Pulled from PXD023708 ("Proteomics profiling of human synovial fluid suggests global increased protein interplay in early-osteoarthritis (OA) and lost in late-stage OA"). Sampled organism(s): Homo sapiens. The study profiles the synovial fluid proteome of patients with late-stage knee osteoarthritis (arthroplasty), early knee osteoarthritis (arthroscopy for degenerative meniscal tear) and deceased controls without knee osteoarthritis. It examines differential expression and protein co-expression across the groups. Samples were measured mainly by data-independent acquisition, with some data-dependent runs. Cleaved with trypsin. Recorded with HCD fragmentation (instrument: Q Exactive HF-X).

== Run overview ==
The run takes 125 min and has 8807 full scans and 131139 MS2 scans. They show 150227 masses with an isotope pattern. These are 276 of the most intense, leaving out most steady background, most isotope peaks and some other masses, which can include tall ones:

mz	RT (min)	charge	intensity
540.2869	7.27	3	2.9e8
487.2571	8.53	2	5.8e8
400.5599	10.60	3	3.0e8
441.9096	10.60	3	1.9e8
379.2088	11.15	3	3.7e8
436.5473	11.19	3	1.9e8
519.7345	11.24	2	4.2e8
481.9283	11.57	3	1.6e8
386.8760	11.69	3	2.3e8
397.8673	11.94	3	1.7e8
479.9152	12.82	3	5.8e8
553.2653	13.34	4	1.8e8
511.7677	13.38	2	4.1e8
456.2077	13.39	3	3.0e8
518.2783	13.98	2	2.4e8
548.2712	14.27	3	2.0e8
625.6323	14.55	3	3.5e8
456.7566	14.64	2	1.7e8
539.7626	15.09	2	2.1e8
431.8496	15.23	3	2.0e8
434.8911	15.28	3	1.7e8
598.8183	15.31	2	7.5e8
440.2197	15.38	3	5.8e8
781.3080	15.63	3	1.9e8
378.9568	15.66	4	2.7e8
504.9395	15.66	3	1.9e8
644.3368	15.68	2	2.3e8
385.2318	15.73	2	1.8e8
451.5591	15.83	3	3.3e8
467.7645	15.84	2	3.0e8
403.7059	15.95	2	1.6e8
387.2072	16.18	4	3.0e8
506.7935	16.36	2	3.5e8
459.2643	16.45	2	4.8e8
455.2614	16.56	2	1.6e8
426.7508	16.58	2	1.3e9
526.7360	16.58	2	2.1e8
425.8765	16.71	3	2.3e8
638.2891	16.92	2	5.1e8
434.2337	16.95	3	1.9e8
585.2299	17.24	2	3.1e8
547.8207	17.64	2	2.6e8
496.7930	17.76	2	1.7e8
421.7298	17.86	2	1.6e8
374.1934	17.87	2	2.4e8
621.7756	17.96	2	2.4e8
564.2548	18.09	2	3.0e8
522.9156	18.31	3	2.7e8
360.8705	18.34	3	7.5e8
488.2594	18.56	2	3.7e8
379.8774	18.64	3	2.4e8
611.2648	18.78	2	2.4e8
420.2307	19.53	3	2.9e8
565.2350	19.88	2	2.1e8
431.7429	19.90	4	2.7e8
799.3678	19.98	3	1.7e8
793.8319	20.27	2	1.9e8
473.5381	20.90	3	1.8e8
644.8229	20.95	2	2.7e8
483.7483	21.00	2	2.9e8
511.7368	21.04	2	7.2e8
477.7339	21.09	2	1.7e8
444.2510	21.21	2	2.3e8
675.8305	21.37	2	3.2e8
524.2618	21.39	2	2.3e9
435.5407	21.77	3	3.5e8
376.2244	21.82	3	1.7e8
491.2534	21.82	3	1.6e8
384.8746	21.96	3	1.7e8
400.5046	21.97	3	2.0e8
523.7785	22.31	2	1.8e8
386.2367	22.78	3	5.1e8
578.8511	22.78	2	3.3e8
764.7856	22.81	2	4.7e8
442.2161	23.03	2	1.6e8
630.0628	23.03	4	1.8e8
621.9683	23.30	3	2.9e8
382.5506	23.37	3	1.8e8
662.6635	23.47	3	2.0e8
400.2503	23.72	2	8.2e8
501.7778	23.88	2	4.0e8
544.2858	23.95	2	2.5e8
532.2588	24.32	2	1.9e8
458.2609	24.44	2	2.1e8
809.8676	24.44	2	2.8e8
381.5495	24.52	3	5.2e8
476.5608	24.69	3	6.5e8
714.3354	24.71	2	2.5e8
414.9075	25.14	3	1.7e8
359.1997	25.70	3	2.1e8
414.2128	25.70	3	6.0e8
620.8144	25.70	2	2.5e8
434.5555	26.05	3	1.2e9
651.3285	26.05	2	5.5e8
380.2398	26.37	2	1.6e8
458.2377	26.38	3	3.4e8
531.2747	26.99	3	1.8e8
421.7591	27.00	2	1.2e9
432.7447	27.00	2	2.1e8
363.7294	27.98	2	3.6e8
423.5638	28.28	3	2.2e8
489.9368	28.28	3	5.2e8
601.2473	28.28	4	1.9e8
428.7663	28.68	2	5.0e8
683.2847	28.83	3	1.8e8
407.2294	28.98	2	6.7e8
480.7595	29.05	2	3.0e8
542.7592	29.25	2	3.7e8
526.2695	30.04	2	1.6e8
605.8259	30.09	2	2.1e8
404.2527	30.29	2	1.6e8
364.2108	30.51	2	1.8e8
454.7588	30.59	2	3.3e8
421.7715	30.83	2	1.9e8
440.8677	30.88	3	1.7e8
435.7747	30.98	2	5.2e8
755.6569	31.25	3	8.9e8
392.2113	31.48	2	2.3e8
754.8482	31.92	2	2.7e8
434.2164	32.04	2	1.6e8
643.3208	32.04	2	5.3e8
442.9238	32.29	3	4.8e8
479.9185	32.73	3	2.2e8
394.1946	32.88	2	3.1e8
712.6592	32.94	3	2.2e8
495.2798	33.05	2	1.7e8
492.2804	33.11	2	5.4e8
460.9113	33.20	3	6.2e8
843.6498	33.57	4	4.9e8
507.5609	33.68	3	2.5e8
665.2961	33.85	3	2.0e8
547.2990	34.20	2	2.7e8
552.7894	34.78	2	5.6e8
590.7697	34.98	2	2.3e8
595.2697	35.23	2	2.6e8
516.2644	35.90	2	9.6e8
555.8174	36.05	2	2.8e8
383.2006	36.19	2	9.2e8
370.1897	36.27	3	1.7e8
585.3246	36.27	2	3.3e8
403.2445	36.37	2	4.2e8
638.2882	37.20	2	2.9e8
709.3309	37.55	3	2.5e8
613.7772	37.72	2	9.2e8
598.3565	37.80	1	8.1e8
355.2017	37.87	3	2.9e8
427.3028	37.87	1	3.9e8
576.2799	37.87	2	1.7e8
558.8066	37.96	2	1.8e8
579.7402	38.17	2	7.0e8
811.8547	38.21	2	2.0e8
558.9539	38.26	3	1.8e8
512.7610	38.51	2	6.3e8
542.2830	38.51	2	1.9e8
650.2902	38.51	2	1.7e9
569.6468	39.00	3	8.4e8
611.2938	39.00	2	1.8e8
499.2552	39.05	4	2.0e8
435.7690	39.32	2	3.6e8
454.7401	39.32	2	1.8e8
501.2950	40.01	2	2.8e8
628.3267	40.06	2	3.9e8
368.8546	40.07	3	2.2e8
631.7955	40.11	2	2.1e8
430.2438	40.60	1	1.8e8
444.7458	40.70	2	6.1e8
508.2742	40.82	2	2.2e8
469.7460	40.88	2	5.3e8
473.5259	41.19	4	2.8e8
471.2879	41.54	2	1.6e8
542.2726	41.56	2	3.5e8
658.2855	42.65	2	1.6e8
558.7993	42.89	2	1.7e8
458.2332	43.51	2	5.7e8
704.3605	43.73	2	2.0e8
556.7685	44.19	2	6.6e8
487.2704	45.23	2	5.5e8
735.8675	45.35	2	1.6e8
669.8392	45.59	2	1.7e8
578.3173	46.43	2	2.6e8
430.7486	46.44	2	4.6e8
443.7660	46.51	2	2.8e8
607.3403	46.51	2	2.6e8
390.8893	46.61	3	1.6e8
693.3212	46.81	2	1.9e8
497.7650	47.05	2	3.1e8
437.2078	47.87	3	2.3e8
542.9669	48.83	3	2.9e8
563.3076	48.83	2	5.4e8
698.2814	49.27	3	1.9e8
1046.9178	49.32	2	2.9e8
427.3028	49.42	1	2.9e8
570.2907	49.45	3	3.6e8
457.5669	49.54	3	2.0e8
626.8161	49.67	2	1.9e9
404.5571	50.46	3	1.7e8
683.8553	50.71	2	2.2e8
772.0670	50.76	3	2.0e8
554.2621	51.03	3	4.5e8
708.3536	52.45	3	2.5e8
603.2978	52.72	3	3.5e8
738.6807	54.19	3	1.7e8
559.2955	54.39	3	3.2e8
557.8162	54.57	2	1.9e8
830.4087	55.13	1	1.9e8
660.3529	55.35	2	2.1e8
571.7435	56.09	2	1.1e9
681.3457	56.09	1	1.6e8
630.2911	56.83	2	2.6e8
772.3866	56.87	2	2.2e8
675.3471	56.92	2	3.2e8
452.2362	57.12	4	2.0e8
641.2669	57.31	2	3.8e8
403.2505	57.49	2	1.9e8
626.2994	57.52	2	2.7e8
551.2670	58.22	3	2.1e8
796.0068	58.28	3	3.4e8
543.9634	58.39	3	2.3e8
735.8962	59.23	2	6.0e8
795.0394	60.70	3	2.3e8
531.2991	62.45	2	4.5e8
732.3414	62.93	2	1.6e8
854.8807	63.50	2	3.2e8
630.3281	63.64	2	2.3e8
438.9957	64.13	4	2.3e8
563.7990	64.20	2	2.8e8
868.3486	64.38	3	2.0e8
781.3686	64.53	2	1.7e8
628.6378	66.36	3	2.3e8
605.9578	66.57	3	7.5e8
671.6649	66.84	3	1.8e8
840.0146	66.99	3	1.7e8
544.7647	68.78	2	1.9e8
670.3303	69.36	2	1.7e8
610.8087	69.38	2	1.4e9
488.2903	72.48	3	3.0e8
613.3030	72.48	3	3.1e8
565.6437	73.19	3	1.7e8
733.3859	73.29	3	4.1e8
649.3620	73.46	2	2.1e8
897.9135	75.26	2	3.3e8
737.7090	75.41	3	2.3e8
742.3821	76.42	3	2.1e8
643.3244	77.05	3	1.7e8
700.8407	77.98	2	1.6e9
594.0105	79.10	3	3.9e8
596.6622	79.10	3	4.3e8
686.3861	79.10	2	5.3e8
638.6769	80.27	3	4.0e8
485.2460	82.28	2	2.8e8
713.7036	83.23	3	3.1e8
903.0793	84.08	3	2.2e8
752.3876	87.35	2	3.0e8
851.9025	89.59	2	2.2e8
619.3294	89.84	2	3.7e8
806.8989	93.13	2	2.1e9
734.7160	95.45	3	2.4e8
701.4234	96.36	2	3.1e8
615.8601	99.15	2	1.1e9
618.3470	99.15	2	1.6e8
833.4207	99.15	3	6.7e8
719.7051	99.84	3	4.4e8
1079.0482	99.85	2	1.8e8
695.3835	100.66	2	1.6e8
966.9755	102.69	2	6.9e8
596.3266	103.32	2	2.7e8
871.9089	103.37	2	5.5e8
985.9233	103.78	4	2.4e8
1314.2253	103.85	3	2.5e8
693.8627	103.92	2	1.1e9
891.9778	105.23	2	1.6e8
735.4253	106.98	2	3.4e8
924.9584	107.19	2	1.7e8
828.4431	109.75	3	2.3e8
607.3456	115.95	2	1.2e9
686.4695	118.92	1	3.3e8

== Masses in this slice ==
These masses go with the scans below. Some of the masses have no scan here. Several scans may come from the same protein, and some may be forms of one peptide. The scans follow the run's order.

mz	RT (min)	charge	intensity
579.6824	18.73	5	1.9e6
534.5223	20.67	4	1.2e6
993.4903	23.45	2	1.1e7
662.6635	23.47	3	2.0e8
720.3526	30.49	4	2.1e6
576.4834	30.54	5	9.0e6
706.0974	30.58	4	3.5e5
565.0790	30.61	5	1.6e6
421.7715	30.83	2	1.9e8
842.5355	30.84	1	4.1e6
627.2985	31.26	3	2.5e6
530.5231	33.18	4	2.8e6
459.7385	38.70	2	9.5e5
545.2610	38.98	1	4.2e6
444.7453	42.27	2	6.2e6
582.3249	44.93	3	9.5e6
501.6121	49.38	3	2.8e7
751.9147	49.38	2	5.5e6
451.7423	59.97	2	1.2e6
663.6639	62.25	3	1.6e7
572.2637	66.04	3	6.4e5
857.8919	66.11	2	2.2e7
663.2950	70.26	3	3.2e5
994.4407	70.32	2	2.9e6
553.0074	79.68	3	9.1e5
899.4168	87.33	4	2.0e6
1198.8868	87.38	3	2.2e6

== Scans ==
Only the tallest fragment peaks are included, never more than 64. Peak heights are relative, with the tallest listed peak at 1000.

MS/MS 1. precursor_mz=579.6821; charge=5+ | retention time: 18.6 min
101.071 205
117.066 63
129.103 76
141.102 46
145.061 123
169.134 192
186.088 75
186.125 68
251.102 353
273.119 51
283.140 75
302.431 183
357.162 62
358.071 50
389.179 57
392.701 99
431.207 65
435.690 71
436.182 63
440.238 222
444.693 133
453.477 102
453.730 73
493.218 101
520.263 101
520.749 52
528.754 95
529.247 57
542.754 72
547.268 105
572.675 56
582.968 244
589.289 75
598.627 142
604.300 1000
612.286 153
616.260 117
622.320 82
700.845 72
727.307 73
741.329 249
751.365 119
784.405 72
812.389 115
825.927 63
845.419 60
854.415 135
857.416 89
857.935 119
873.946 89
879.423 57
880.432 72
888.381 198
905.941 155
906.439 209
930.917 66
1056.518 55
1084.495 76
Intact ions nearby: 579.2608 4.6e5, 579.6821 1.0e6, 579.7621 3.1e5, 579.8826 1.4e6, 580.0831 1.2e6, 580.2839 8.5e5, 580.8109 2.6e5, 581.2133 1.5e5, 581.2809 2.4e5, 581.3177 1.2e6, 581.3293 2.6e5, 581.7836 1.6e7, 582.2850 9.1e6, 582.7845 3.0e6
Potential peptides:
#1 SGQSEDRQPVPGQQM(+15.99)TLK(+57.02)IEGDHGAR (confidence 35%)
Protein: Complement C3 (C3, P01024), if the peptide is right
Labelled peaks: 440.238 -> y4, 612.286 -> y6, 741.329 -> y7, 854.415 -> y8, 520.263 -> y9++, 700.845 -> y12++, 857.416 -> y15++, 905.941 -> y16++, 604.300 -> y16+++, 145.061 -> b2, 273.119 -> b3, 888.381 -> b8, 444.693 -> b8++, 493.218 -> b9++, 1084.495 -> b10, 542.754 -> b10++, 873.946 -> y16-CH4SO++, 435.690 -> b8-H2O++, 436.182 -> b8-NH3++, 117.066 -> a2, 186.088 -> GQ internal, 283.140 -> PGQ internal, 101.071 -> imm(Q), 906.439 -> y16++ iso1

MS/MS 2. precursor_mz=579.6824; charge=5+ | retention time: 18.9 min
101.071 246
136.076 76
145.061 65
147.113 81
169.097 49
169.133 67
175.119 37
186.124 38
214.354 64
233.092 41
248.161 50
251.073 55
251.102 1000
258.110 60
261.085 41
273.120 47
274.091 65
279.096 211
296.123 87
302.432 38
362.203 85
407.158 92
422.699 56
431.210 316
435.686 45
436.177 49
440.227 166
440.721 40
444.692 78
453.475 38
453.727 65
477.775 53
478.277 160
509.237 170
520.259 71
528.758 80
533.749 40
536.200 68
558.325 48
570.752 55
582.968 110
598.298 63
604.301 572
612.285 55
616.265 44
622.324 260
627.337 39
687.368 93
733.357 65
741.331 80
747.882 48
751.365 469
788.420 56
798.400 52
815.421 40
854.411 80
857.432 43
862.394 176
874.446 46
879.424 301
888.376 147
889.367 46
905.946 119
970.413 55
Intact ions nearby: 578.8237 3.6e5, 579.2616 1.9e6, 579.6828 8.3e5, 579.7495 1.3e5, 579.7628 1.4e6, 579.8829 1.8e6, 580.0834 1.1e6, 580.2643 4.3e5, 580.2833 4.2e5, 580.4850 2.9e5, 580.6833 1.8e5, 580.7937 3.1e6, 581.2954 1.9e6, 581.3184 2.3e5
Potential peptides:
#1 SGQSEDRQPVPGQQM(+15.99)TLK(+57.02)IEGDHGAR (confidence 30%)
#2 SGQSEDRQPVP(+15.99)GQQMTLK(+57.02)IEGDHGAR (confidence 10%)
These differ only in where the modification sits.
Protein: Complement C3 (C3, P01024), if the peptide is right
Labelled peaks (best match): 175.119 -> y1, 612.285 -> y6, 741.331 -> y7, 854.411 -> y8, 520.259 -> y9++, 627.337 -> y11++, 857.432 -> y15++, 905.946 -> y16++, 604.301 -> y16+++, 145.061 -> b2, 273.120 -> b3, 888.376 -> b8, 444.692 -> b8++, 435.686 -> b8-H2O++, 436.177 -> b8-NH3++, 533.749 -> b10-H2O++, 101.071 -> imm(Q)

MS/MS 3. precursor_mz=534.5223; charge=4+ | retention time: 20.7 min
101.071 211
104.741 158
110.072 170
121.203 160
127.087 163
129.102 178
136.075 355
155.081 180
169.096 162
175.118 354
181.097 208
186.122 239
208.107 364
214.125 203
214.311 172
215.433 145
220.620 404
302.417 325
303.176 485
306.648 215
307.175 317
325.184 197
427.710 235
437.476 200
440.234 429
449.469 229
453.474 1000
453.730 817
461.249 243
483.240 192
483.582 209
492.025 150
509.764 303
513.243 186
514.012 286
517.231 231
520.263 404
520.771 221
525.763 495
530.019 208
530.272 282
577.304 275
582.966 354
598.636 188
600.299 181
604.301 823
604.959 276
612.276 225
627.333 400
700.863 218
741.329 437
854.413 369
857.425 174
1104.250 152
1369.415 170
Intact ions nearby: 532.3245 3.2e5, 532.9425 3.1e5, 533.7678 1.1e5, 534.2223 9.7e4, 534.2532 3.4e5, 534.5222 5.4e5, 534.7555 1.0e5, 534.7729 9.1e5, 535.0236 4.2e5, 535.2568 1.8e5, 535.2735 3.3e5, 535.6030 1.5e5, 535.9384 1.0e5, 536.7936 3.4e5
Potential peptides:
#1 QPVPGQQM(+15.99)TLK(+57.02)IEGDHGAR (confidence 85%)
Protein: Complement C3 (C3, P01024)
Labelled peaks: 175.118 -> y1, 303.176 -> y3, 440.234 -> y4, 220.620 -> y4++, 612.276 -> y6, 306.648 -> y6++, 741.329 -> y7, 854.413 -> y8, 427.710 -> y8++, 520.263 -> y9++, 627.333 -> y11++, 700.863 -> y12++, 857.425 -> y15++, 604.301 -> y16+++, 453.474 -> y16++++, 325.184 -> b3, 208.107 -> b2-H2O, 307.175 -> b3-H2O, 461.249 -> b5-H2O, 101.071 -> a1, 530.019 -> precursor-H2O++++, 530.272 -> precursor-NH3++++, 127.087 -> PG-CO internal, 155.081 -> PG internal, 110.072 -> imm(H)

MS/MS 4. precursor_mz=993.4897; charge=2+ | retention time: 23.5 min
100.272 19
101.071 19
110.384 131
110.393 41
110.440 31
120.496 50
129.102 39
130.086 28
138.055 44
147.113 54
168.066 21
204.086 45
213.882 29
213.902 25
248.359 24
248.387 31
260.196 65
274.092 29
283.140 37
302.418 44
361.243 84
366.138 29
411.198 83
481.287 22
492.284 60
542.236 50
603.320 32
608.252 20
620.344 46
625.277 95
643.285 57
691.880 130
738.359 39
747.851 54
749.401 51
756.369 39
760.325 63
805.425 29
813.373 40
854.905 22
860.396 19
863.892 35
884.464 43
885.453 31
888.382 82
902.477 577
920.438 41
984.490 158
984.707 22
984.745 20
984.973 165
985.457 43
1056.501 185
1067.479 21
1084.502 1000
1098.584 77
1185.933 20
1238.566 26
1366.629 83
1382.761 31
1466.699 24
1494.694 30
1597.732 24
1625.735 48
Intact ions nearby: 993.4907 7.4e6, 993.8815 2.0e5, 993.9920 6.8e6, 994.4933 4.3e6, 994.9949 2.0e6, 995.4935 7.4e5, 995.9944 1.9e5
Potential peptides:
#1 SGQSEDRQPVPGQQMTLK (confidence 99%)
Protein: Complement C3 (C3, P01024)
Labelled peaks: 147.113 -> y1, 260.196 -> y2, 361.243 -> y3, 492.284 -> y4, 620.344 -> y5, 805.425 -> y7, 902.477 -> y8, 1098.584 -> y10, 1382.761 -> y12, 691.880 -> y12++, 749.401 -> y13++, 760.325 -> b7, 888.382 -> b8, 1084.502 -> b10, 1238.566 -> b12, 1366.629 -> b13, 1494.694 -> b14, 747.851 -> b14++, 1625.735 -> b15, 813.373 -> b15++, 863.892 -> b16++, 920.438 -> b17++, 129.102 -> y1-H2O, 130.086 -> y1-NH3, 603.320 -> y5-NH3, 884.464 -> y8-H2O, 885.453 -> y8-NH3, 1067.479 -> b10-NH3, 1056.501 -> a10, 1466.699 -> a14, 1597.732 -> a15, 984.490 -> precursor-H2O++, 984.973 -> precursor-NH3++, 283.140 -> PGQ internal, 411.198 -> PGQQ internal, 481.287 -> RQPV internal, 542.236 -> PGQQM internal, 643.285 -> PGQQMT internal, 101.071 -> imm(Q)

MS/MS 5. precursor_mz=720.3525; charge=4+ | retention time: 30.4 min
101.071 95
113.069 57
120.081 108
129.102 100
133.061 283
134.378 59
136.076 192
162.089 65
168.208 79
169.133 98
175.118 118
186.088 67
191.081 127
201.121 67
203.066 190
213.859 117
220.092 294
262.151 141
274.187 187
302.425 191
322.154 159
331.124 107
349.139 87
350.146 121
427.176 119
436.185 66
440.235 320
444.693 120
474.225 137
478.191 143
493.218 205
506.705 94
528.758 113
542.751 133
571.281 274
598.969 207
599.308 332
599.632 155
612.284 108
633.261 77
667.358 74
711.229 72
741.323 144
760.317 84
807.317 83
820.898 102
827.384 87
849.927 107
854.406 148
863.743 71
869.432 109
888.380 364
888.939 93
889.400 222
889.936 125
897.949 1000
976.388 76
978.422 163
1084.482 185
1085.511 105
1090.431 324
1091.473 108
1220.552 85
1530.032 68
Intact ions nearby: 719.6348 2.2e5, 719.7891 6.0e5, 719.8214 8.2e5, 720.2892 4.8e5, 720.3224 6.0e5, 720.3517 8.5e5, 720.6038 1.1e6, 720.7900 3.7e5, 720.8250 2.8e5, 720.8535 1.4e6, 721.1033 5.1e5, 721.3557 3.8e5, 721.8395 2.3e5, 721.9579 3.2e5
Potential peptides:
#1 SGQSEDRQPVPGQQMTLK(+57.02)IEGDHGAR (confidence 35%)
Protein: Complement C3 (C3, P01024), if the peptide is right
Labelled peaks: 175.118 -> y1, 440.235 -> y4, 612.284 -> y6, 741.323 -> y7, 854.406 -> y8, 820.898 -> y14++, 897.949 -> y16++, 598.969 -> y16+++, 869.432 -> y23+++, 760.317 -> b7, 888.380 -> b8, 444.693 -> b8++, 493.218 -> b9++, 1084.482 -> b10, 542.751 -> b10++, 888.939 -> y16-H2O++, 436.185 -> b8-NH3++, 1220.552 -> b12-H2O, 101.071 -> imm(Q), 599.308 -> y16+++ iso1

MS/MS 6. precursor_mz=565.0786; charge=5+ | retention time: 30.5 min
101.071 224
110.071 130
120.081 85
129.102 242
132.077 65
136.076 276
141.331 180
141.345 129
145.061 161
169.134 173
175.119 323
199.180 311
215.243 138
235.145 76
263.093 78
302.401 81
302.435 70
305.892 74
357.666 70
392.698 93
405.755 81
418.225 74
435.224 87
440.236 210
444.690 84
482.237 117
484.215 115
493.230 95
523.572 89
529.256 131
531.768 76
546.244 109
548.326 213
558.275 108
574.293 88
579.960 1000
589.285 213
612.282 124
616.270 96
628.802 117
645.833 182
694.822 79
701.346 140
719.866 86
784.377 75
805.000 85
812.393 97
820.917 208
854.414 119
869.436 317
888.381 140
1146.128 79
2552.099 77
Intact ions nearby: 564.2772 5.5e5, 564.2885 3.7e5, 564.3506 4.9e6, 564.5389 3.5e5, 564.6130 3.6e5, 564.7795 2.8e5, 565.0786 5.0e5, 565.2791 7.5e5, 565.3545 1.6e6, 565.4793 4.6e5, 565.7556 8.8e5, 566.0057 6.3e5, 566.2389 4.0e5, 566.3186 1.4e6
Compared with scan 3, the neutral mass is about 686.30 Da heavier. Shared peaks include scan 3's y1, y4, y6 and y8.
Potential peptides:
#1 SGQSEDRQPVPGQQMTLKIEGDHGAR (confidence 90%)
Protein: Complement C3 (C3, P01024)
Labelled peaks: 175.119 -> y1, 440.236 -> y4, 612.282 -> y6, 854.414 -> y8, 820.917 -> y15++, 869.436 -> y16++, 579.960 -> y16+++, 145.061 -> b2, 888.381 -> b8, 444.690 -> b8++, 493.230 -> b9++, 719.866 -> y13-NH3++, 812.393 -> y15-NH3++, 484.215 -> b9-H2O++, 101.071 -> imm(Q), 110.071 -> imm(H)

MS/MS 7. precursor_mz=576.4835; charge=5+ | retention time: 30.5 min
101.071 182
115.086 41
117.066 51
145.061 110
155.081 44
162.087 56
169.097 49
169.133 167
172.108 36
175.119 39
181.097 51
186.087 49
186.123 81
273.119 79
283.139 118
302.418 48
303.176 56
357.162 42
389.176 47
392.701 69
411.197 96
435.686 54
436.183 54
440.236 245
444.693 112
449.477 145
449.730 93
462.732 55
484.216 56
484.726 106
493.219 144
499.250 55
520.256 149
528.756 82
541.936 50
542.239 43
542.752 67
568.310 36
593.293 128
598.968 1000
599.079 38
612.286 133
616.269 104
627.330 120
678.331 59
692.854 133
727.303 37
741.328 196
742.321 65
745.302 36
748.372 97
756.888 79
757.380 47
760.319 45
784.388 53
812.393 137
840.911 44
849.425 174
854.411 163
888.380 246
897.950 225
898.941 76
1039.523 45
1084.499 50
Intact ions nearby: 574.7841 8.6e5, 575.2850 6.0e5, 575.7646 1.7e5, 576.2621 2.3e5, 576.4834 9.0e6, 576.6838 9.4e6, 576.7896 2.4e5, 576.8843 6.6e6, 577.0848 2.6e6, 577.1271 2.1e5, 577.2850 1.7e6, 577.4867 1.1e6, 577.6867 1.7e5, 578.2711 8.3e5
Against scan 6, this peptide measures about 57.02 Da heavier. Recurring here: that scan's b2, b8, b8++, b9++, y1, y4, y6 and y8. Shifted by that mass, divided by the ion's charge: that scan's y15++ to 849.425, y16++ to 897.950, y16+++ to 598.968.
Potential peptides:
#1 SGQSEDRQPVPGQQMTLK(+57.02)IEGDHGAR (confidence 90%)
Protein: Complement C3 (C3, P01024)
Labelled peaks: 175.119 -> y1, 303.176 -> y3, 440.236 -> y4, 612.286 -> y6, 741.328 -> y7, 854.411 -> y8, 1039.523 -> y9, 627.330 -> y11++, 692.854 -> y12++, 756.888 -> y13++, 849.425 -> y15++, 897.950 -> y16++, 598.968 -> y16+++, 145.061 -> b2, 273.119 -> b3, 760.319 -> b7, 888.380 -> b8, 444.693 -> b8++, 493.219 -> b9++, 1084.499 -> b10, 542.752 -> b10++, 748.372 -> y13-NH3++, 812.393 -> y14-NH3++, 840.911 -> y15-NH3++, 435.686 -> b8-H2O++, 436.183 -> b8-NH3++, 484.216 -> b9-H2O++, 117.066 -> a2, 155.081 -> PG internal, 186.087 -> GQ internal, 283.139 -> PGQ internal, 411.197 -> PGQQ internal, 542.239 -> PGQQM internal, 101.071 -> imm(Q)

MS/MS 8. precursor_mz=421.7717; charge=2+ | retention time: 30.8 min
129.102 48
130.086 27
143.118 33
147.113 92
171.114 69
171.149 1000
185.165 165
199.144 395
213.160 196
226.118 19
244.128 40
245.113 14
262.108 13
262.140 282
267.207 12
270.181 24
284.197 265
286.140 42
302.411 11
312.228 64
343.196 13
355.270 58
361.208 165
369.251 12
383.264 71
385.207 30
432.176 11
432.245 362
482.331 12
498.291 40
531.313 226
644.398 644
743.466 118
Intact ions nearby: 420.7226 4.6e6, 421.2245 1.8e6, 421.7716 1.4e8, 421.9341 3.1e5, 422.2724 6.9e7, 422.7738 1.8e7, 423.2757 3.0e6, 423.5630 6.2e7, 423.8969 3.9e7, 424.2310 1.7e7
Potential peptides:
#1 VVLVAVDK (confidence 99%)
Protein: Complement C3 (C3, P01024)
Labelled peaks: 147.113 -> y1, 262.140 -> y2, 361.208 -> y3, 432.245 -> y4, 531.313 -> y5, 644.398 -> y6, 743.466 -> y7, 199.144 -> b2, 312.228 -> b3, 482.331 -> b5, 129.102 -> y1-H2O, 130.086 -> y1-NH3, 244.128 -> y2-H2O, 245.113 -> y2-NH3, 343.196 -> y3-H2O, 171.149 -> a2, 143.118 -> VA-CO internal, 171.114 -> VA internal, 185.165 -> VL-CO internal, 213.160 -> VL internal, 270.181 -> VAV internal, 284.197 -> LVA internal, 286.140 -> AVD internal, 383.264 -> VLVA internal, 385.207 -> VAVD internal

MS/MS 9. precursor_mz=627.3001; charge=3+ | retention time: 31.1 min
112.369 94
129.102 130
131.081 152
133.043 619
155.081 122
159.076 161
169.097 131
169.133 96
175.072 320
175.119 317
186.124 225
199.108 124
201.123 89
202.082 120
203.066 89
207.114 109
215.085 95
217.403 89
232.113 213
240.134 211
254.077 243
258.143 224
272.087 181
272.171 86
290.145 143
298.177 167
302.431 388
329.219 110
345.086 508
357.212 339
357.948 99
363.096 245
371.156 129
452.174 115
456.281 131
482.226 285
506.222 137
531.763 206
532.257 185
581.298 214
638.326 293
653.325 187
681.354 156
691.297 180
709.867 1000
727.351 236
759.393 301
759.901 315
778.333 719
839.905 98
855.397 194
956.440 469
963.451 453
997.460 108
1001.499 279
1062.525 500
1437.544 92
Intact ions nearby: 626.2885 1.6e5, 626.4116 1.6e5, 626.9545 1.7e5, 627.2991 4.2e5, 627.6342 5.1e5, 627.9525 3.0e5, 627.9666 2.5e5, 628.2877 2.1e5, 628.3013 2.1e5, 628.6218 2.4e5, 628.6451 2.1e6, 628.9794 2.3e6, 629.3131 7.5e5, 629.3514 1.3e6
Potential peptides:
#1 DSC(+57.02)VGSLVVK(+57.02)SGQSEDR (confidence 90%)
Protein: Complement C3 (C3, P01024)
Labelled peaks: 175.119 -> y1, 290.145 -> y2, 506.222 -> y4, 691.297 -> y6, 778.333 -> y7, 963.451 -> y8, 482.226 -> y8++, 1062.525 -> y9, 531.763 -> y9++, 581.298 -> y10++, 681.354 -> y12++, 709.867 -> y13++, 759.393 -> y14++, 203.066 -> b2, 363.096 -> b3, 345.086 -> b3-H2O, 175.072 -> a2, 201.123 -> SL internal, 240.134 -> GSL-H2O internal, 258.143 -> GSL internal, 357.212 -> VGSL internal, 133.043 -> imm(C(cam)), 759.901 -> y14++ iso1

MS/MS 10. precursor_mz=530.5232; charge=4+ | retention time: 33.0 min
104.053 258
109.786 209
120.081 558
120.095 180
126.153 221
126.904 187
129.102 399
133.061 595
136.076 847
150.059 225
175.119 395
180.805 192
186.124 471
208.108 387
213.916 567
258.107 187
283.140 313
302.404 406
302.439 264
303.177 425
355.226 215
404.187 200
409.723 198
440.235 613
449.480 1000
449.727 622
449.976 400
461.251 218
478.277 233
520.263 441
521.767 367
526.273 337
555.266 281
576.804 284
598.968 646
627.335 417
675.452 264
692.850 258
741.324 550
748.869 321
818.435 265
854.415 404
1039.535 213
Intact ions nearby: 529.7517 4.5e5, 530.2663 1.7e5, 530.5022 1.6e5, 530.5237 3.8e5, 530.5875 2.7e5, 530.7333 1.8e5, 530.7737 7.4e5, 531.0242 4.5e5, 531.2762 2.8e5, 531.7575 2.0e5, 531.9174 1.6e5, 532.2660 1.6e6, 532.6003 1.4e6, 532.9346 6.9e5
Against scan 3, this peptide measures about 16.00 Da lighter. Shared peaks include that scan's y1, y3, y4, y7, y8, y9++ and y11++. Shifted by that mass, divided by the ion's charge: scan 3's y12++ to 692.850, y16+++ to 598.968, y16++++ to 449.480.
Potential peptides:
#1 QPVPGQQMTLK(+57.02)IEGDHGAR (confidence 90%)
Protein: Complement C3 (C3, P01024)
Labelled peaks: 175.119 -> y1, 303.177 -> y3, 440.235 -> y4, 555.266 -> y5, 741.324 -> y7, 854.415 -> y8, 1039.535 -> y9, 520.263 -> y9++, 576.804 -> y10++, 627.335 -> y11++, 692.850 -> y12++, 598.968 -> y16+++, 449.480 -> y16++++, 208.108 -> b2-H2O, 461.251 -> b5-H2O, 526.273 -> precursor-NH3++++, 283.140 -> PGQ internal, 104.053 -> imm(M), 449.727 -> y16++++ iso1, 449.976 -> y16++++ iso2

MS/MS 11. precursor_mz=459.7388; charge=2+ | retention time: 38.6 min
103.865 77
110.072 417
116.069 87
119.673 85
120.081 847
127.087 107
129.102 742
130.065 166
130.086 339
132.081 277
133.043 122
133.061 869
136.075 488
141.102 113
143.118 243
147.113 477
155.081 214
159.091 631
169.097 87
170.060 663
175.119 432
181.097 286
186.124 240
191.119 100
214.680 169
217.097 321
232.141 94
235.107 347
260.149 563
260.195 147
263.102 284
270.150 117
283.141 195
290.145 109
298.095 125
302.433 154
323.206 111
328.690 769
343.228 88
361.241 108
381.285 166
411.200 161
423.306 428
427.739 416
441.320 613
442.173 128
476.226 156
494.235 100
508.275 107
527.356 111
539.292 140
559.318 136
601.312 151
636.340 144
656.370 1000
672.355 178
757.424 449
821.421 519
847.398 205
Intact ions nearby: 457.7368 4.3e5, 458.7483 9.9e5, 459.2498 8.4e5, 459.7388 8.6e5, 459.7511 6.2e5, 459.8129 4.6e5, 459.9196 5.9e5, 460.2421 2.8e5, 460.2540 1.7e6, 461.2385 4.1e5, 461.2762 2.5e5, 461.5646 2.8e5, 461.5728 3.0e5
Against scan 4, the neutral mass is about 1067.50 Da lighter. Recurring here: scan 4's y1, y2 and y3.
Potential peptides:
#1 PGQQM(+15.99)TLK (confidence 99%)
Protein: Complement C3 (C3, P01024)
Labelled peaks: 147.113 -> y1, 260.195 -> y2, 361.241 -> y3, 508.275 -> y4, 636.340 -> y5, 821.421 -> y7, 155.081 -> b2, 283.141 -> b3, 411.200 -> b4, 129.102 -> y1-H2O, 130.086 -> y1-NH3, 343.228 -> y3-H2O, 757.424 -> y7-CH4SO, 494.235 -> b5-CH4SO, 127.087 -> a2, 427.739 -> precursor-CH4SO++

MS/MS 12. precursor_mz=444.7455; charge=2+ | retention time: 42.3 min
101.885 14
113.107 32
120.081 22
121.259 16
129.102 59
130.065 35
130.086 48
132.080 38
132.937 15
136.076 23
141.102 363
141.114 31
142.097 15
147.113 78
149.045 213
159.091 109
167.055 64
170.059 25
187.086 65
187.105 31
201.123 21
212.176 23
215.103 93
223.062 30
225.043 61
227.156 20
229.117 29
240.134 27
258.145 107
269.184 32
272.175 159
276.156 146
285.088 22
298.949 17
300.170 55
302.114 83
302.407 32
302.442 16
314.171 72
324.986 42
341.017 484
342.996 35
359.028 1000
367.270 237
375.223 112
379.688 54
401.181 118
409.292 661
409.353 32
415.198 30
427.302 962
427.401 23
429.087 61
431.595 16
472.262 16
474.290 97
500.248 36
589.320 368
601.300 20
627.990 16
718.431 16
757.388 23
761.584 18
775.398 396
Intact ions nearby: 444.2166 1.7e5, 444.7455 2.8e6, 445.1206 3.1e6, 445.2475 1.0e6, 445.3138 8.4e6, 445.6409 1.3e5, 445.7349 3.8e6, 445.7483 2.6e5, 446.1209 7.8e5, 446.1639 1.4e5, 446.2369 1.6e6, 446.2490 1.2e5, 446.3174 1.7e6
Potential peptides:
#1 IWDVVEK (confidence 99%)
Protein: Complement C3 (C3, P01024)
Labelled peaks: 147.113 -> y1, 276.156 -> y2, 375.223 -> y3, 474.290 -> y4, 589.320 -> y5, 775.398 -> y6, 300.170 -> b2, 415.198 -> b3, 129.102 -> y1-H2O, 130.086 -> y1-NH3, 258.145 -> y2-H2O, 757.388 -> y6-H2O, 379.688 -> y6-NH3++, 272.175 -> a2, 314.171 -> DVV internal, 401.181 -> WDV internal, 500.248 -> WDVV internal, 159.091 -> imm(W)

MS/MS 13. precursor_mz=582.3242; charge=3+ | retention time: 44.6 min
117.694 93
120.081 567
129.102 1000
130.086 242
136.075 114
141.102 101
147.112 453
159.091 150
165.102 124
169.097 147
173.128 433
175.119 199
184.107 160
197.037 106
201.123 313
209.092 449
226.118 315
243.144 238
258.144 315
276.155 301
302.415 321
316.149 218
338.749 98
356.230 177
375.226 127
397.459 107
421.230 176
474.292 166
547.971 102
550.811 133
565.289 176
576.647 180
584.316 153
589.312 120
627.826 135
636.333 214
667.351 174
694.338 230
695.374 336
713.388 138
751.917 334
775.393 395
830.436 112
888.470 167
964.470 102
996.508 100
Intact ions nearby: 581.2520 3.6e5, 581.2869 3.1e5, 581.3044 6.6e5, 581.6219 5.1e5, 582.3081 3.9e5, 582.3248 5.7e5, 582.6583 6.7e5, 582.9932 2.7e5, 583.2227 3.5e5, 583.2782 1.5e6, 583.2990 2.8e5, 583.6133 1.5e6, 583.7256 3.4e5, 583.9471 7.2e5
Against scan 12, the neutral mass is about 856.47 Da heavier. Recurring here: scan 12's y1, y2, y3, y4, y5 and y6.
Potential peptides:
#1 NKLTQSK(+57.02)IWDVVEK (confidence 70%)
Protein: Complement C3 (C3, P01024), if the peptide is right
Labelled peaks: 147.112 -> y1, 276.155 -> y2, 375.226 -> y3, 474.292 -> y4, 589.312 -> y5, 775.393 -> y6, 888.470 -> y7, 695.374 -> y11++, 751.917 -> y12++, 243.144 -> b2, 356.230 -> b3, 636.333 -> b10++, 129.102 -> y1-H2O, 130.086 -> y1-NH3, 258.144 -> y2-H2O, 226.118 -> b2-NH3, 627.826 -> b10-NH3++, 576.647 -> precursor-NH3+++, 159.091 -> imm(W)

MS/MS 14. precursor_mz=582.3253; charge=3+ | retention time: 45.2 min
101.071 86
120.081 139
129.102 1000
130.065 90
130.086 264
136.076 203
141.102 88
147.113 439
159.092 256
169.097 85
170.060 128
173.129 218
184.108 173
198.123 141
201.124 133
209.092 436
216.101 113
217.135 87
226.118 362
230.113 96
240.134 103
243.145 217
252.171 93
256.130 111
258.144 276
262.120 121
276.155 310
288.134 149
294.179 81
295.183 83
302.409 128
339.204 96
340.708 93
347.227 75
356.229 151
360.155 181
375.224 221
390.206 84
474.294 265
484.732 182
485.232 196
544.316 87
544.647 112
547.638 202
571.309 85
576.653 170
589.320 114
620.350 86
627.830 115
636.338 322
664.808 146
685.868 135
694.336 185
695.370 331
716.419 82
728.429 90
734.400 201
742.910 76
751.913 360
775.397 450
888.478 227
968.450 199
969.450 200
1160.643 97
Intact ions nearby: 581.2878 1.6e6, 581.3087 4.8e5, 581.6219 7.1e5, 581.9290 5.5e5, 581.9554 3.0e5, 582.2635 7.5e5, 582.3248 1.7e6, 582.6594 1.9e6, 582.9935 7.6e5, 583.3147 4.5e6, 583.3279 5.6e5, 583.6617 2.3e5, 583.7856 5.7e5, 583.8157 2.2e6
Compared with scan 12, this peptide measures about 856.48 Da heavier. Shared peaks include scan 12's y1, y2, y3, y4, y5 and y6.
Potential peptides:
#1 NKLTQSK(+57.02)IWDVVEK (confidence 70%)
Protein: Complement C3 (C3, P01024), if the peptide is right
Labelled peaks: 147.113 -> y1, 276.155 -> y2, 375.224 -> y3, 474.294 -> y4, 589.320 -> y5, 775.397 -> y6, 888.478 -> y7, 1160.643 -> y9, 695.370 -> y11++, 751.913 -> y12++, 243.145 -> b2, 356.229 -> b3, 636.338 -> b10++, 685.868 -> b11++, 129.102 -> y1-H2O, 130.086 -> y1-NH3, 258.144 -> y2-H2O, 571.309 -> y5-H2O, 742.910 -> y12-H2O++, 226.118 -> b2-NH3, 339.204 -> b3-NH3, 627.830 -> b10-NH3++, 576.653 -> precursor-NH3+++, 230.113 -> TQ internal, 101.071 -> imm(Q), 159.092 -> imm(W)

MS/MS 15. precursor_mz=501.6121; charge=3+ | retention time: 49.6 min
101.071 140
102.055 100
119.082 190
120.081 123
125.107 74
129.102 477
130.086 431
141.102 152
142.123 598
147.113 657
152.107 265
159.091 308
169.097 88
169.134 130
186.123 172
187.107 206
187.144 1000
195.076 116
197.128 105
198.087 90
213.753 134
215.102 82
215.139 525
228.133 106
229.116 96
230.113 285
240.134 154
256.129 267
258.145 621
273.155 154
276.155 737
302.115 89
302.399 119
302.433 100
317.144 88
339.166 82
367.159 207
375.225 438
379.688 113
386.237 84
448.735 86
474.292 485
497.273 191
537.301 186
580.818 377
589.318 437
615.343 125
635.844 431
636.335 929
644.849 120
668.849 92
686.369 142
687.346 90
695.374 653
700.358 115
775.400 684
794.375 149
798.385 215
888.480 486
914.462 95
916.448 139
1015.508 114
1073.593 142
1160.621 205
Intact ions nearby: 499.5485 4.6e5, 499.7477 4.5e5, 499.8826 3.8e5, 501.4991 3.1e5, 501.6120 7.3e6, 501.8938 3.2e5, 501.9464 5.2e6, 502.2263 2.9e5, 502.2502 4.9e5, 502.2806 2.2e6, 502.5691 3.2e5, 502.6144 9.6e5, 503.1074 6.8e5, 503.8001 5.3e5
Against scan 12, this peptide measures about 614.34 Da heavier. Recurring here: that scan's y1, y2, y3, y4, y5 and y6.
Potential peptides:
#1 LTQSK(+57.02)IWDVVEK (confidence 90%)
Protein: Complement C3 (C3, P01024)
Labelled peaks: 147.113 -> y1, 276.155 -> y2, 375.225 -> y3, 474.292 -> y4, 589.318 -> y5, 775.400 -> y6, 888.480 -> y7, 1073.593 -> y8, 537.301 -> y8++, 1160.621 -> y9, 580.818 -> y9++, 644.849 -> y10++, 695.374 -> y11++, 215.139 -> b2, 615.343 -> b5, 129.102 -> y1-H2O, 130.086 -> y1-NH3, 258.145 -> y2-H2O, 379.688 -> y6-NH3++, 635.844 -> y10-H2O++, 636.335 -> y10-NH3++, 686.369 -> y11-H2O++, 197.128 -> b2-H2O, 187.144 -> a2, 187.107 -> DV-CO internal, 215.102 -> DV internal, 229.116 -> VE internal, 230.113 -> TQ internal, 273.155 -> SK(+57.02) internal, 302.115 -> WD internal, 317.144 -> TQS internal, 386.237 -> SK(+57.02)I internal, 101.071 -> imm(Q), 102.055 -> imm(E), 159.091 -> imm(W)

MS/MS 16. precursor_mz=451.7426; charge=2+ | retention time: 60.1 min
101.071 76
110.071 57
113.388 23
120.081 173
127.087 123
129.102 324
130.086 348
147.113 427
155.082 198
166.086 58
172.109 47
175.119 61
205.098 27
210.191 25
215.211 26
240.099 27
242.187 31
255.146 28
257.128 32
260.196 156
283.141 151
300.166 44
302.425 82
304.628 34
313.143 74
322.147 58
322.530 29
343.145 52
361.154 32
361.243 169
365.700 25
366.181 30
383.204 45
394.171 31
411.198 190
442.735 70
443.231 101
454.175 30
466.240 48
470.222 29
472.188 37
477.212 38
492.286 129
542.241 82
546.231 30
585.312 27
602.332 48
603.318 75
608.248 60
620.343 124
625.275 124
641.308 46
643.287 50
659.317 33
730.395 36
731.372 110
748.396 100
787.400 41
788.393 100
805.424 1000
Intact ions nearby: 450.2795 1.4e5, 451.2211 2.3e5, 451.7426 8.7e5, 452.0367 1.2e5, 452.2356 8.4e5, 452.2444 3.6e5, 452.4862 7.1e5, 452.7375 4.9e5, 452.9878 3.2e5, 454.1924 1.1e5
Against scan 11, this peptide measures about 15.99 Da lighter. The peaks in common include scan 11's b2, b3, b4, y1, y2 and y3. Moved by the same mass: scan 11's y4 to 492.286, y5 to 620.343, y7 to 805.424.
Potential peptides:
#1 PGQQMTLK (confidence 99%)
Protein: Complement C3 (C3, P01024)
Labelled peaks: 147.113 -> y1, 260.196 -> y2, 361.243 -> y3, 492.286 -> y4, 620.343 -> y5, 748.396 -> y6, 805.424 -> y7, 155.082 -> b2, 283.141 -> b3, 411.198 -> b4, 542.241 -> b5, 643.287 -> b6, 129.102 -> y1-H2O, 130.086 -> y1-NH3, 242.187 -> y2-H2O, 602.332 -> y5-H2O, 603.318 -> y5-NH3, 730.395 -> y6-H2O, 731.372 -> y6-NH3, 365.700 -> y6-H2O++, 788.393 -> y7-NH3, 394.171 -> b4-NH3, 625.275 -> b6-H2O, 127.087 -> a2, 255.146 -> a3, 383.204 -> a4, 442.735 -> precursor-H2O++, 443.231 -> precursor-NH3++, 343.145 -> QMT-H2O internal, 361.154 -> QMT internal, 101.071 -> imm(Q)

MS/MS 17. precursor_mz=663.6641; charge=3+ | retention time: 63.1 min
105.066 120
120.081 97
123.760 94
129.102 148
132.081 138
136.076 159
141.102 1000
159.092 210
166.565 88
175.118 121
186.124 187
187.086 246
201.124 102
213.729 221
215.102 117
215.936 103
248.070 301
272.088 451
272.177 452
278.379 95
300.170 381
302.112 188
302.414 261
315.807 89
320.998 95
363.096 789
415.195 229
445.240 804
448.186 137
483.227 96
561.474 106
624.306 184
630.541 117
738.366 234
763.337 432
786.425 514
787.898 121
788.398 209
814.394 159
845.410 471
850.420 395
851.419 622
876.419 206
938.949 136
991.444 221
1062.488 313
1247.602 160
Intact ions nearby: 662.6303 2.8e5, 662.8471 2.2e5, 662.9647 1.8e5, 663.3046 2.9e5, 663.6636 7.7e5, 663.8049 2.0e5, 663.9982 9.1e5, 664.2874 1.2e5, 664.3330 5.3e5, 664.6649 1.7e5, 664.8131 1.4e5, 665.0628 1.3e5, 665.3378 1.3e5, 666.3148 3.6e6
Against scan 12, the neutral mass is about 1100.49 Da heavier. Recurring here: that scan's b2 and b3. Shifted by that mass: that scan's y1 to 1247.602 (y12 here).
Potential peptides:
#1 IWDVVEK(+57.02)ADIGC(+57.02)TPGSGK (confidence 90%)
Protein: Complement C3 (C3, P01024)
Labelled peaks: 445.240 -> y5, 763.337 -> y8, 876.419 -> y9, 991.444 -> y10, 1062.488 -> y11, 1247.602 -> y12, 624.306 -> y12++, 738.366 -> y14++, 787.898 -> y15++, 845.410 -> y16++, 300.170 -> b2, 415.195 -> b3, 129.102 -> y1-H2O, 186.124 -> y2-H2O, 272.177 -> a2, 159.092 -> imm(W), 788.398 -> y15++ iso1

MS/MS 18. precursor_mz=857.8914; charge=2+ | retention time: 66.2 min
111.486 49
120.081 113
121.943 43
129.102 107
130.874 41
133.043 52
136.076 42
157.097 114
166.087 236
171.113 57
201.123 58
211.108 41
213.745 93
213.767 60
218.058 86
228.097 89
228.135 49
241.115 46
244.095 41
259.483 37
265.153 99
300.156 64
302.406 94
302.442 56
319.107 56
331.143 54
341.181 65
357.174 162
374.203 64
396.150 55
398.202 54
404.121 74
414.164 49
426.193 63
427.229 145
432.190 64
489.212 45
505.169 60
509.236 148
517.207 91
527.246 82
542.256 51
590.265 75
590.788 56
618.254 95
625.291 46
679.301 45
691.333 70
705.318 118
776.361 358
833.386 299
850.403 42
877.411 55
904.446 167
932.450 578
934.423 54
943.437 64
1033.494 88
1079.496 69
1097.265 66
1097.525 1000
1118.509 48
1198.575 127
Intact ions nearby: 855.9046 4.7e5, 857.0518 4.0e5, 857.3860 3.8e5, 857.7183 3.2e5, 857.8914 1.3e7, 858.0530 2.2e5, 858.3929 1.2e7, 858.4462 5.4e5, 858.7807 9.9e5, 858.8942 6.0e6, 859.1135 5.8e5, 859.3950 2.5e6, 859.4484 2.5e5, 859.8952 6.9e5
Potential peptides:
#1 ADIGC(+57.02)TPGSGKDYAGVF (confidence 90%)
Protein: Complement C3 (C3, P01024)
Labelled peaks: 166.087 -> y1, 265.153 -> y2, 943.437 -> y9, 1097.525 -> y11, 1198.575 -> y12, 300.156 -> b3, 357.174 -> b4, 517.207 -> b5, 618.254 -> b6, 1079.496 -> y11-H2O, 590.788 -> y12-H2O++, 489.212 -> a5, 228.135 -> AGV internal, 319.107 -> GC(+57.02)T internal, 331.143 -> IGC(+57.02) internal, 427.229 -> PGSGK internal, 432.190 -> IGC(+57.02)T internal, 542.256 -> PGSGKD internal, 120.081 -> imm(F), 133.043 -> imm(C(cam)), 136.076 -> imm(Y)

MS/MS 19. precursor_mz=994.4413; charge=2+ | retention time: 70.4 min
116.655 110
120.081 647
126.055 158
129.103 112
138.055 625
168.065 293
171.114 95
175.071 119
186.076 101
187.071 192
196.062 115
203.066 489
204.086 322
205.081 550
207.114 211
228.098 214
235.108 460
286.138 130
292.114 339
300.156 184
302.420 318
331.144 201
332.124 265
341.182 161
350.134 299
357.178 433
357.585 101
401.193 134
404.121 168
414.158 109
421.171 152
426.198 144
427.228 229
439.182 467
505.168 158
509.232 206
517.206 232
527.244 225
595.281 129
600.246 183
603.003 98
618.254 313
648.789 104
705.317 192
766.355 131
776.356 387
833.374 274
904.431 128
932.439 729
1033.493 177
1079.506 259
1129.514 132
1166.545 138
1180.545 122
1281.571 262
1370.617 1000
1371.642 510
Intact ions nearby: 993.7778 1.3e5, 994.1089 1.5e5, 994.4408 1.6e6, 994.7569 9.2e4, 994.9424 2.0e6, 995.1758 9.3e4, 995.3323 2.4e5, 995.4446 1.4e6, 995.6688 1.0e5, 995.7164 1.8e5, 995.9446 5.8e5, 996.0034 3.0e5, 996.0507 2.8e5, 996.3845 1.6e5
Against scan 18, the neutral mass is about 273.10 Da heavier. The peaks in common include that scan's b3, b4, b5 and b6. Moved by the same mass: that scan's y1 to 439.182 (y4 here), y11 to 1370.617 (y14 here).
Potential peptides:
#1 ADIGC(+57.02)TPGSGKDYAGVFSDA (confidence 99%)
Protein: Complement C3 (C3, P01024)
Labelled peaks: 205.081 -> y2, 292.114 -> y3, 439.182 -> y4, 1129.514 -> y11, 1370.617 -> y14, 187.071 -> b2, 300.156 -> b3, 357.178 -> b4, 517.206 -> b5, 618.254 -> b6, 421.171 -> y4-H2O, 600.246 -> b6-H2O, 286.138 -> DIG internal, 331.144 -> IGC(+57.02) internal, 350.134 -> DYA internal, 427.228 -> PGSGK internal, 120.081 -> imm(F)

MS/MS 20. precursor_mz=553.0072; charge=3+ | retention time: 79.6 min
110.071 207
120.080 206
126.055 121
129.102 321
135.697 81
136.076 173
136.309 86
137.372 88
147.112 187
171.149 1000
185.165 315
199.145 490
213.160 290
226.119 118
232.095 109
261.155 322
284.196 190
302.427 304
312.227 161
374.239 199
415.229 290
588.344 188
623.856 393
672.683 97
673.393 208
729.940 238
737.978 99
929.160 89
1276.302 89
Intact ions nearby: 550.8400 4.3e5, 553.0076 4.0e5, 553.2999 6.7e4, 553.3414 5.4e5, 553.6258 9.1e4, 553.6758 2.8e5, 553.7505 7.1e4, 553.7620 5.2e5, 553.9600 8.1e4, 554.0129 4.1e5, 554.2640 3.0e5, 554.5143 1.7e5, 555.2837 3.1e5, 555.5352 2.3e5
Relative to scan 8, the neutral mass is about 814.47 Da heavier. Shared peaks include scan 8's b2, b3 and y1.
Potential peptides:
#1 VVLVAVDK(+57.02)GVFVLNK (confidence 70%)
#2 VVLVAVD(+57.02)KGVFVLNK (confidence 5%)
These differ only in where the modification sits.
Protein: Complement C3 (C3, P01024), if the peptide is right
Labelled peaks (best match): 147.112 -> y1, 261.155 -> y2, 374.239 -> y3, 588.344 -> y10++, 623.856 -> y11++, 673.393 -> y12++, 729.940 -> y13++, 199.145 -> b2, 312.227 -> b3, 129.102 -> y1-H2O, 171.149 -> a2, 185.165 -> VL-CO internal, 213.160 -> VL internal, 284.196 -> LVA internal, 120.080 -> imm(F)

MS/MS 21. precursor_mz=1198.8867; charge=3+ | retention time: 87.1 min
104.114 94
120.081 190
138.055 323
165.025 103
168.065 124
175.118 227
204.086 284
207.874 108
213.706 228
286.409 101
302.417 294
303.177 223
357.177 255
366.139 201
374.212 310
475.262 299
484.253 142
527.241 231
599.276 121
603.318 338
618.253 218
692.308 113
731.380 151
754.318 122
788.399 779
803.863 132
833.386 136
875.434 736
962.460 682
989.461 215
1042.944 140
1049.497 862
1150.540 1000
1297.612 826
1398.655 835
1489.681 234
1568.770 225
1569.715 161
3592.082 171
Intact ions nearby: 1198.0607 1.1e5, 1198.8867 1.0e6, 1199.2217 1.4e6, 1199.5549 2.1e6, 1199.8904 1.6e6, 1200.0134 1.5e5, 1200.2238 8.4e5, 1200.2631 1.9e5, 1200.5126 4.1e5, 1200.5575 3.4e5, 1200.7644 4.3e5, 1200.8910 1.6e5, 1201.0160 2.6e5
Potential peptides:
#1 ADIGC(+57.02)TPGSGK(+57.02)DYAGVFSDAGLTFTSSSGQQTAQR (confidence 65%)
#2 ADIGC(+57.02)TPGSGKD(+57.02)YAGVFSDAGLTFTSSSGQQTAQR (confidence 5%)
These differ only in where the modification sits.
Protein: Complement C3 (C3, P01024), if the peptide is right
Labelled peaks (best match): 175.118 -> y1, 303.177 -> y2, 374.212 -> y3, 475.262 -> y4, 603.318 -> y5, 731.380 -> y6, 788.399 -> y7, 875.434 -> y8, 962.460 -> y9, 1049.497 -> y10, 1150.540 -> y11, 1297.612 -> y12, 1398.655 -> y13, 1568.770 -> y15, 357.177 -> b4, 618.253 -> b6, 754.318 -> b15++, 803.863 -> b16++, 484.253 -> PGSGK(+57.02) internal, 599.276 -> PGSGK(+57.02)D internal, 120.081 -> imm(F)

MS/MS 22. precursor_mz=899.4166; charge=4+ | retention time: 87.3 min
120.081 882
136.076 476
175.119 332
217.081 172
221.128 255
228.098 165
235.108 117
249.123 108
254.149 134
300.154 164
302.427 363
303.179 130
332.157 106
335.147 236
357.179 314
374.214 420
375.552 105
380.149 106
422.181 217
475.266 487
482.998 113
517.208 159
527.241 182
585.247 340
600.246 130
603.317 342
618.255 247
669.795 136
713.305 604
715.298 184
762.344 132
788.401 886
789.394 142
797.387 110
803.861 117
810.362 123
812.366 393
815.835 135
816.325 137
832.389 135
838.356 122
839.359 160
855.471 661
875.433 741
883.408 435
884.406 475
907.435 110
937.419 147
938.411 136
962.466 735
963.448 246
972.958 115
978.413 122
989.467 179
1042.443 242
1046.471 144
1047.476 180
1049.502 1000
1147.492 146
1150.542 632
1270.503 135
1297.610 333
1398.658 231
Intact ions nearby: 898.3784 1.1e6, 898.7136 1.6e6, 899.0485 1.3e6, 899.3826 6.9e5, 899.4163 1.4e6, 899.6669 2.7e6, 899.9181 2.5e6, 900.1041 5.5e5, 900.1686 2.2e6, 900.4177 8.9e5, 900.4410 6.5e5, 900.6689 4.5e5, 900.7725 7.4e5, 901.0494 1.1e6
Relative to scan 19, the neutral mass is about 1606.77 Da heavier. Shared peaks include that scan's b3, b4, b5 and b6.
Potential peptides:
#1 ADIGC(+57.02)TPGSGK(+57.02)DYAGVFSDAGLTFTSSSGQQTAQR (confidence 60%)
#2 ADIGC(+57.02)TPGSGKD(+57.02)YAGVFSDAGLTFTSSSGQQTAQR (confidence 5%)
These differ only in where the modification sits.
Protein: Complement C3 (C3, P01024), if the peptide is right
Labelled peaks (best match): 175.119 -> y1, 303.179 -> y2, 374.214 -> y3, 475.266 -> y4, 603.317 -> y5, 788.401 -> y7, 875.433 -> y8, 962.466 -> y9, 1049.502 -> y10, 1150.542 -> y11, 1297.610 -> y12, 1398.658 -> y13, 300.154 -> b3, 357.179 -> b4, 517.208 -> b5, 618.255 -> b6, 715.298 -> b7, 803.861 -> b16++, 978.413 -> b19++, 1042.443 -> b21++, 600.246 -> b6-H2O, 221.128 -> TF-CO internal, 235.108 -> YA internal, 249.123 -> TF internal, 120.081 -> imm(F), 136.076 -> imm(Y)

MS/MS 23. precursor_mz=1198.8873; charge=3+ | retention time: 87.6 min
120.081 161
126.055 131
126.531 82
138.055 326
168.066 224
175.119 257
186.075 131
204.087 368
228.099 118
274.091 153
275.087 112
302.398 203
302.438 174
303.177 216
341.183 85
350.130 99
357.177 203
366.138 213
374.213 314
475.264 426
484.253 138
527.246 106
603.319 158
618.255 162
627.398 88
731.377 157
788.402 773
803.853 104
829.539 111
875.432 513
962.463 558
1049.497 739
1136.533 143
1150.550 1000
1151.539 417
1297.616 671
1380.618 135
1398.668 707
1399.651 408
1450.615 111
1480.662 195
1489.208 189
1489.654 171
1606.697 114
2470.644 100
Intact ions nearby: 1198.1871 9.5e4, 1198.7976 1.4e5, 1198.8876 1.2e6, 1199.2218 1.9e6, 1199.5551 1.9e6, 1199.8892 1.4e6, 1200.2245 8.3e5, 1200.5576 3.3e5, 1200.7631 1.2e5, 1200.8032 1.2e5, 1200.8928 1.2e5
Potential peptides:
#1 ADIGC(+57.02)TPGSGK(+57.02)DYAGVFSDAGLTFTSSSGQQTAQR (confidence 60%)
#2 ADIGC(+57.02)TPGSGKD(+57.02)YAGVFSDAGLTFTSSSGQQTAQR (confidence 5%)
These differ only in where the modification sits.
Protein: Complement C3 (C3, P01024), if the peptide is right
Labelled peaks (best match): 175.119 -> y1, 303.177 -> y2, 374.213 -> y3, 475.264 -> y4, 603.319 -> y5, 731.377 -> y6, 788.402 -> y7, 875.432 -> y8, 962.463 -> y9, 1049.497 -> y10, 1150.550 -> y11, 1297.616 -> y12, 1398.668 -> y13, 1489.208 -> y29++, 357.177 -> b4, 618.255 -> b6, 1450.615 -> b14, 1606.697 -> b16, 803.853 -> b16++, 1480.662 -> y29-NH3++, 1489.654 -> b15-H2O, 484.253 -> PGSGK(+57.02) internal, 120.081 -> imm(F)

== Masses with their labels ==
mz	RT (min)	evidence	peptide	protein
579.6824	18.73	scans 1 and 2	SGQSEDRQPVPGQQM(+15.99)TLK(+57.02)IEGDHGAR (only a guess)	C3, if the peptide is right
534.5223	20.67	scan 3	QPVPGQQM(+15.99)TLK(+57.02)IEGDHGAR	C3
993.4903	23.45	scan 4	SGQSEDRQPVPGQQMTLK	C3
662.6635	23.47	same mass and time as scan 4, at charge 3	SGQSEDRQPVPGQQMTLK	C3
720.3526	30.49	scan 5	SGQSEDRQPVPGQQMTLK(+57.02)IEGDHGAR (only a guess)	C3, if the peptide is right
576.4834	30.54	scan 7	SGQSEDRQPVPGQQMTLK(+57.02)IEGDHGAR	C3
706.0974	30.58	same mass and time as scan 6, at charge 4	SGQSEDRQPVPGQQMTLKIEGDHGAR	C3
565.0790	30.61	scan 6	SGQSEDRQPVPGQQMTLKIEGDHGAR	C3
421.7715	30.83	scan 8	VVLVAVDK	C3
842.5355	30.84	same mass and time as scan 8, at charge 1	VVLVAVDK	C3
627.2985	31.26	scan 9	DSC(+57.02)VGSLVVK(+57.02)SGQSEDR	C3
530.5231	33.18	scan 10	QPVPGQQMTLK(+57.02)IEGDHGAR	C3
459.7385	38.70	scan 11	PGQQM(+15.99)TLK	C3
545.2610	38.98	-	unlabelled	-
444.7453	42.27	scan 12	IWDVVEK	C3
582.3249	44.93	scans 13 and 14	NKLTQSK(+57.02)IWDVVEK (uncertain)	C3, if the peptide is right
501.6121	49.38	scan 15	LTQSK(+57.02)IWDVVEK	C3
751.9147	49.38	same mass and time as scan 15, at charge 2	LTQSK(+57.02)IWDVVEK	C3
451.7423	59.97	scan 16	PGQQMTLK	C3
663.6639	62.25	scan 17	IWDVVEK(+57.02)ADIGC(+57.02)TPGSGK	C3
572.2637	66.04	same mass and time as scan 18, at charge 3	ADIGC(+57.02)TPGSGKDYAGVF	C3
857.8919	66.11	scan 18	ADIGC(+57.02)TPGSGKDYAGVF	C3
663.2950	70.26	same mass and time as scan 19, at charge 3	ADIGC(+57.02)TPGSGKDYAGVFSDA	C3
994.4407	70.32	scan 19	ADIGC(+57.02)TPGSGKDYAGVFSDA	C3
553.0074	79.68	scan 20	VVLVAVDK(+57.02)GVFVLNK (uncertain)	C3, if the peptide is right
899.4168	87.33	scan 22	ADIGC(+57.02)TPGSGK(+57.02)DYAGVFSDAGLTFTSSSGQQTAQR (uncertain)	C3, if the peptide is right
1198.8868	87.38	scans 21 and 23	ADIGC(+57.02)TPGSGK(+57.02)DYAGVFSDAGLTFTSSSGQQTAQR (uncertain)	C3, if the peptide is right

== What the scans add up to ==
- Scans 3, 4, 6, 7, 8, 9, 10, 11, 12, 15, 16, 17, 18 and 19: 11 peptides of Complement C3 (C3, P01024). These scans cover residues 557-600 and 611-642 of its 1663 residues. Scans 1, 2, 5, 13, 14, 20, 21, 22 and 23 may belong here too.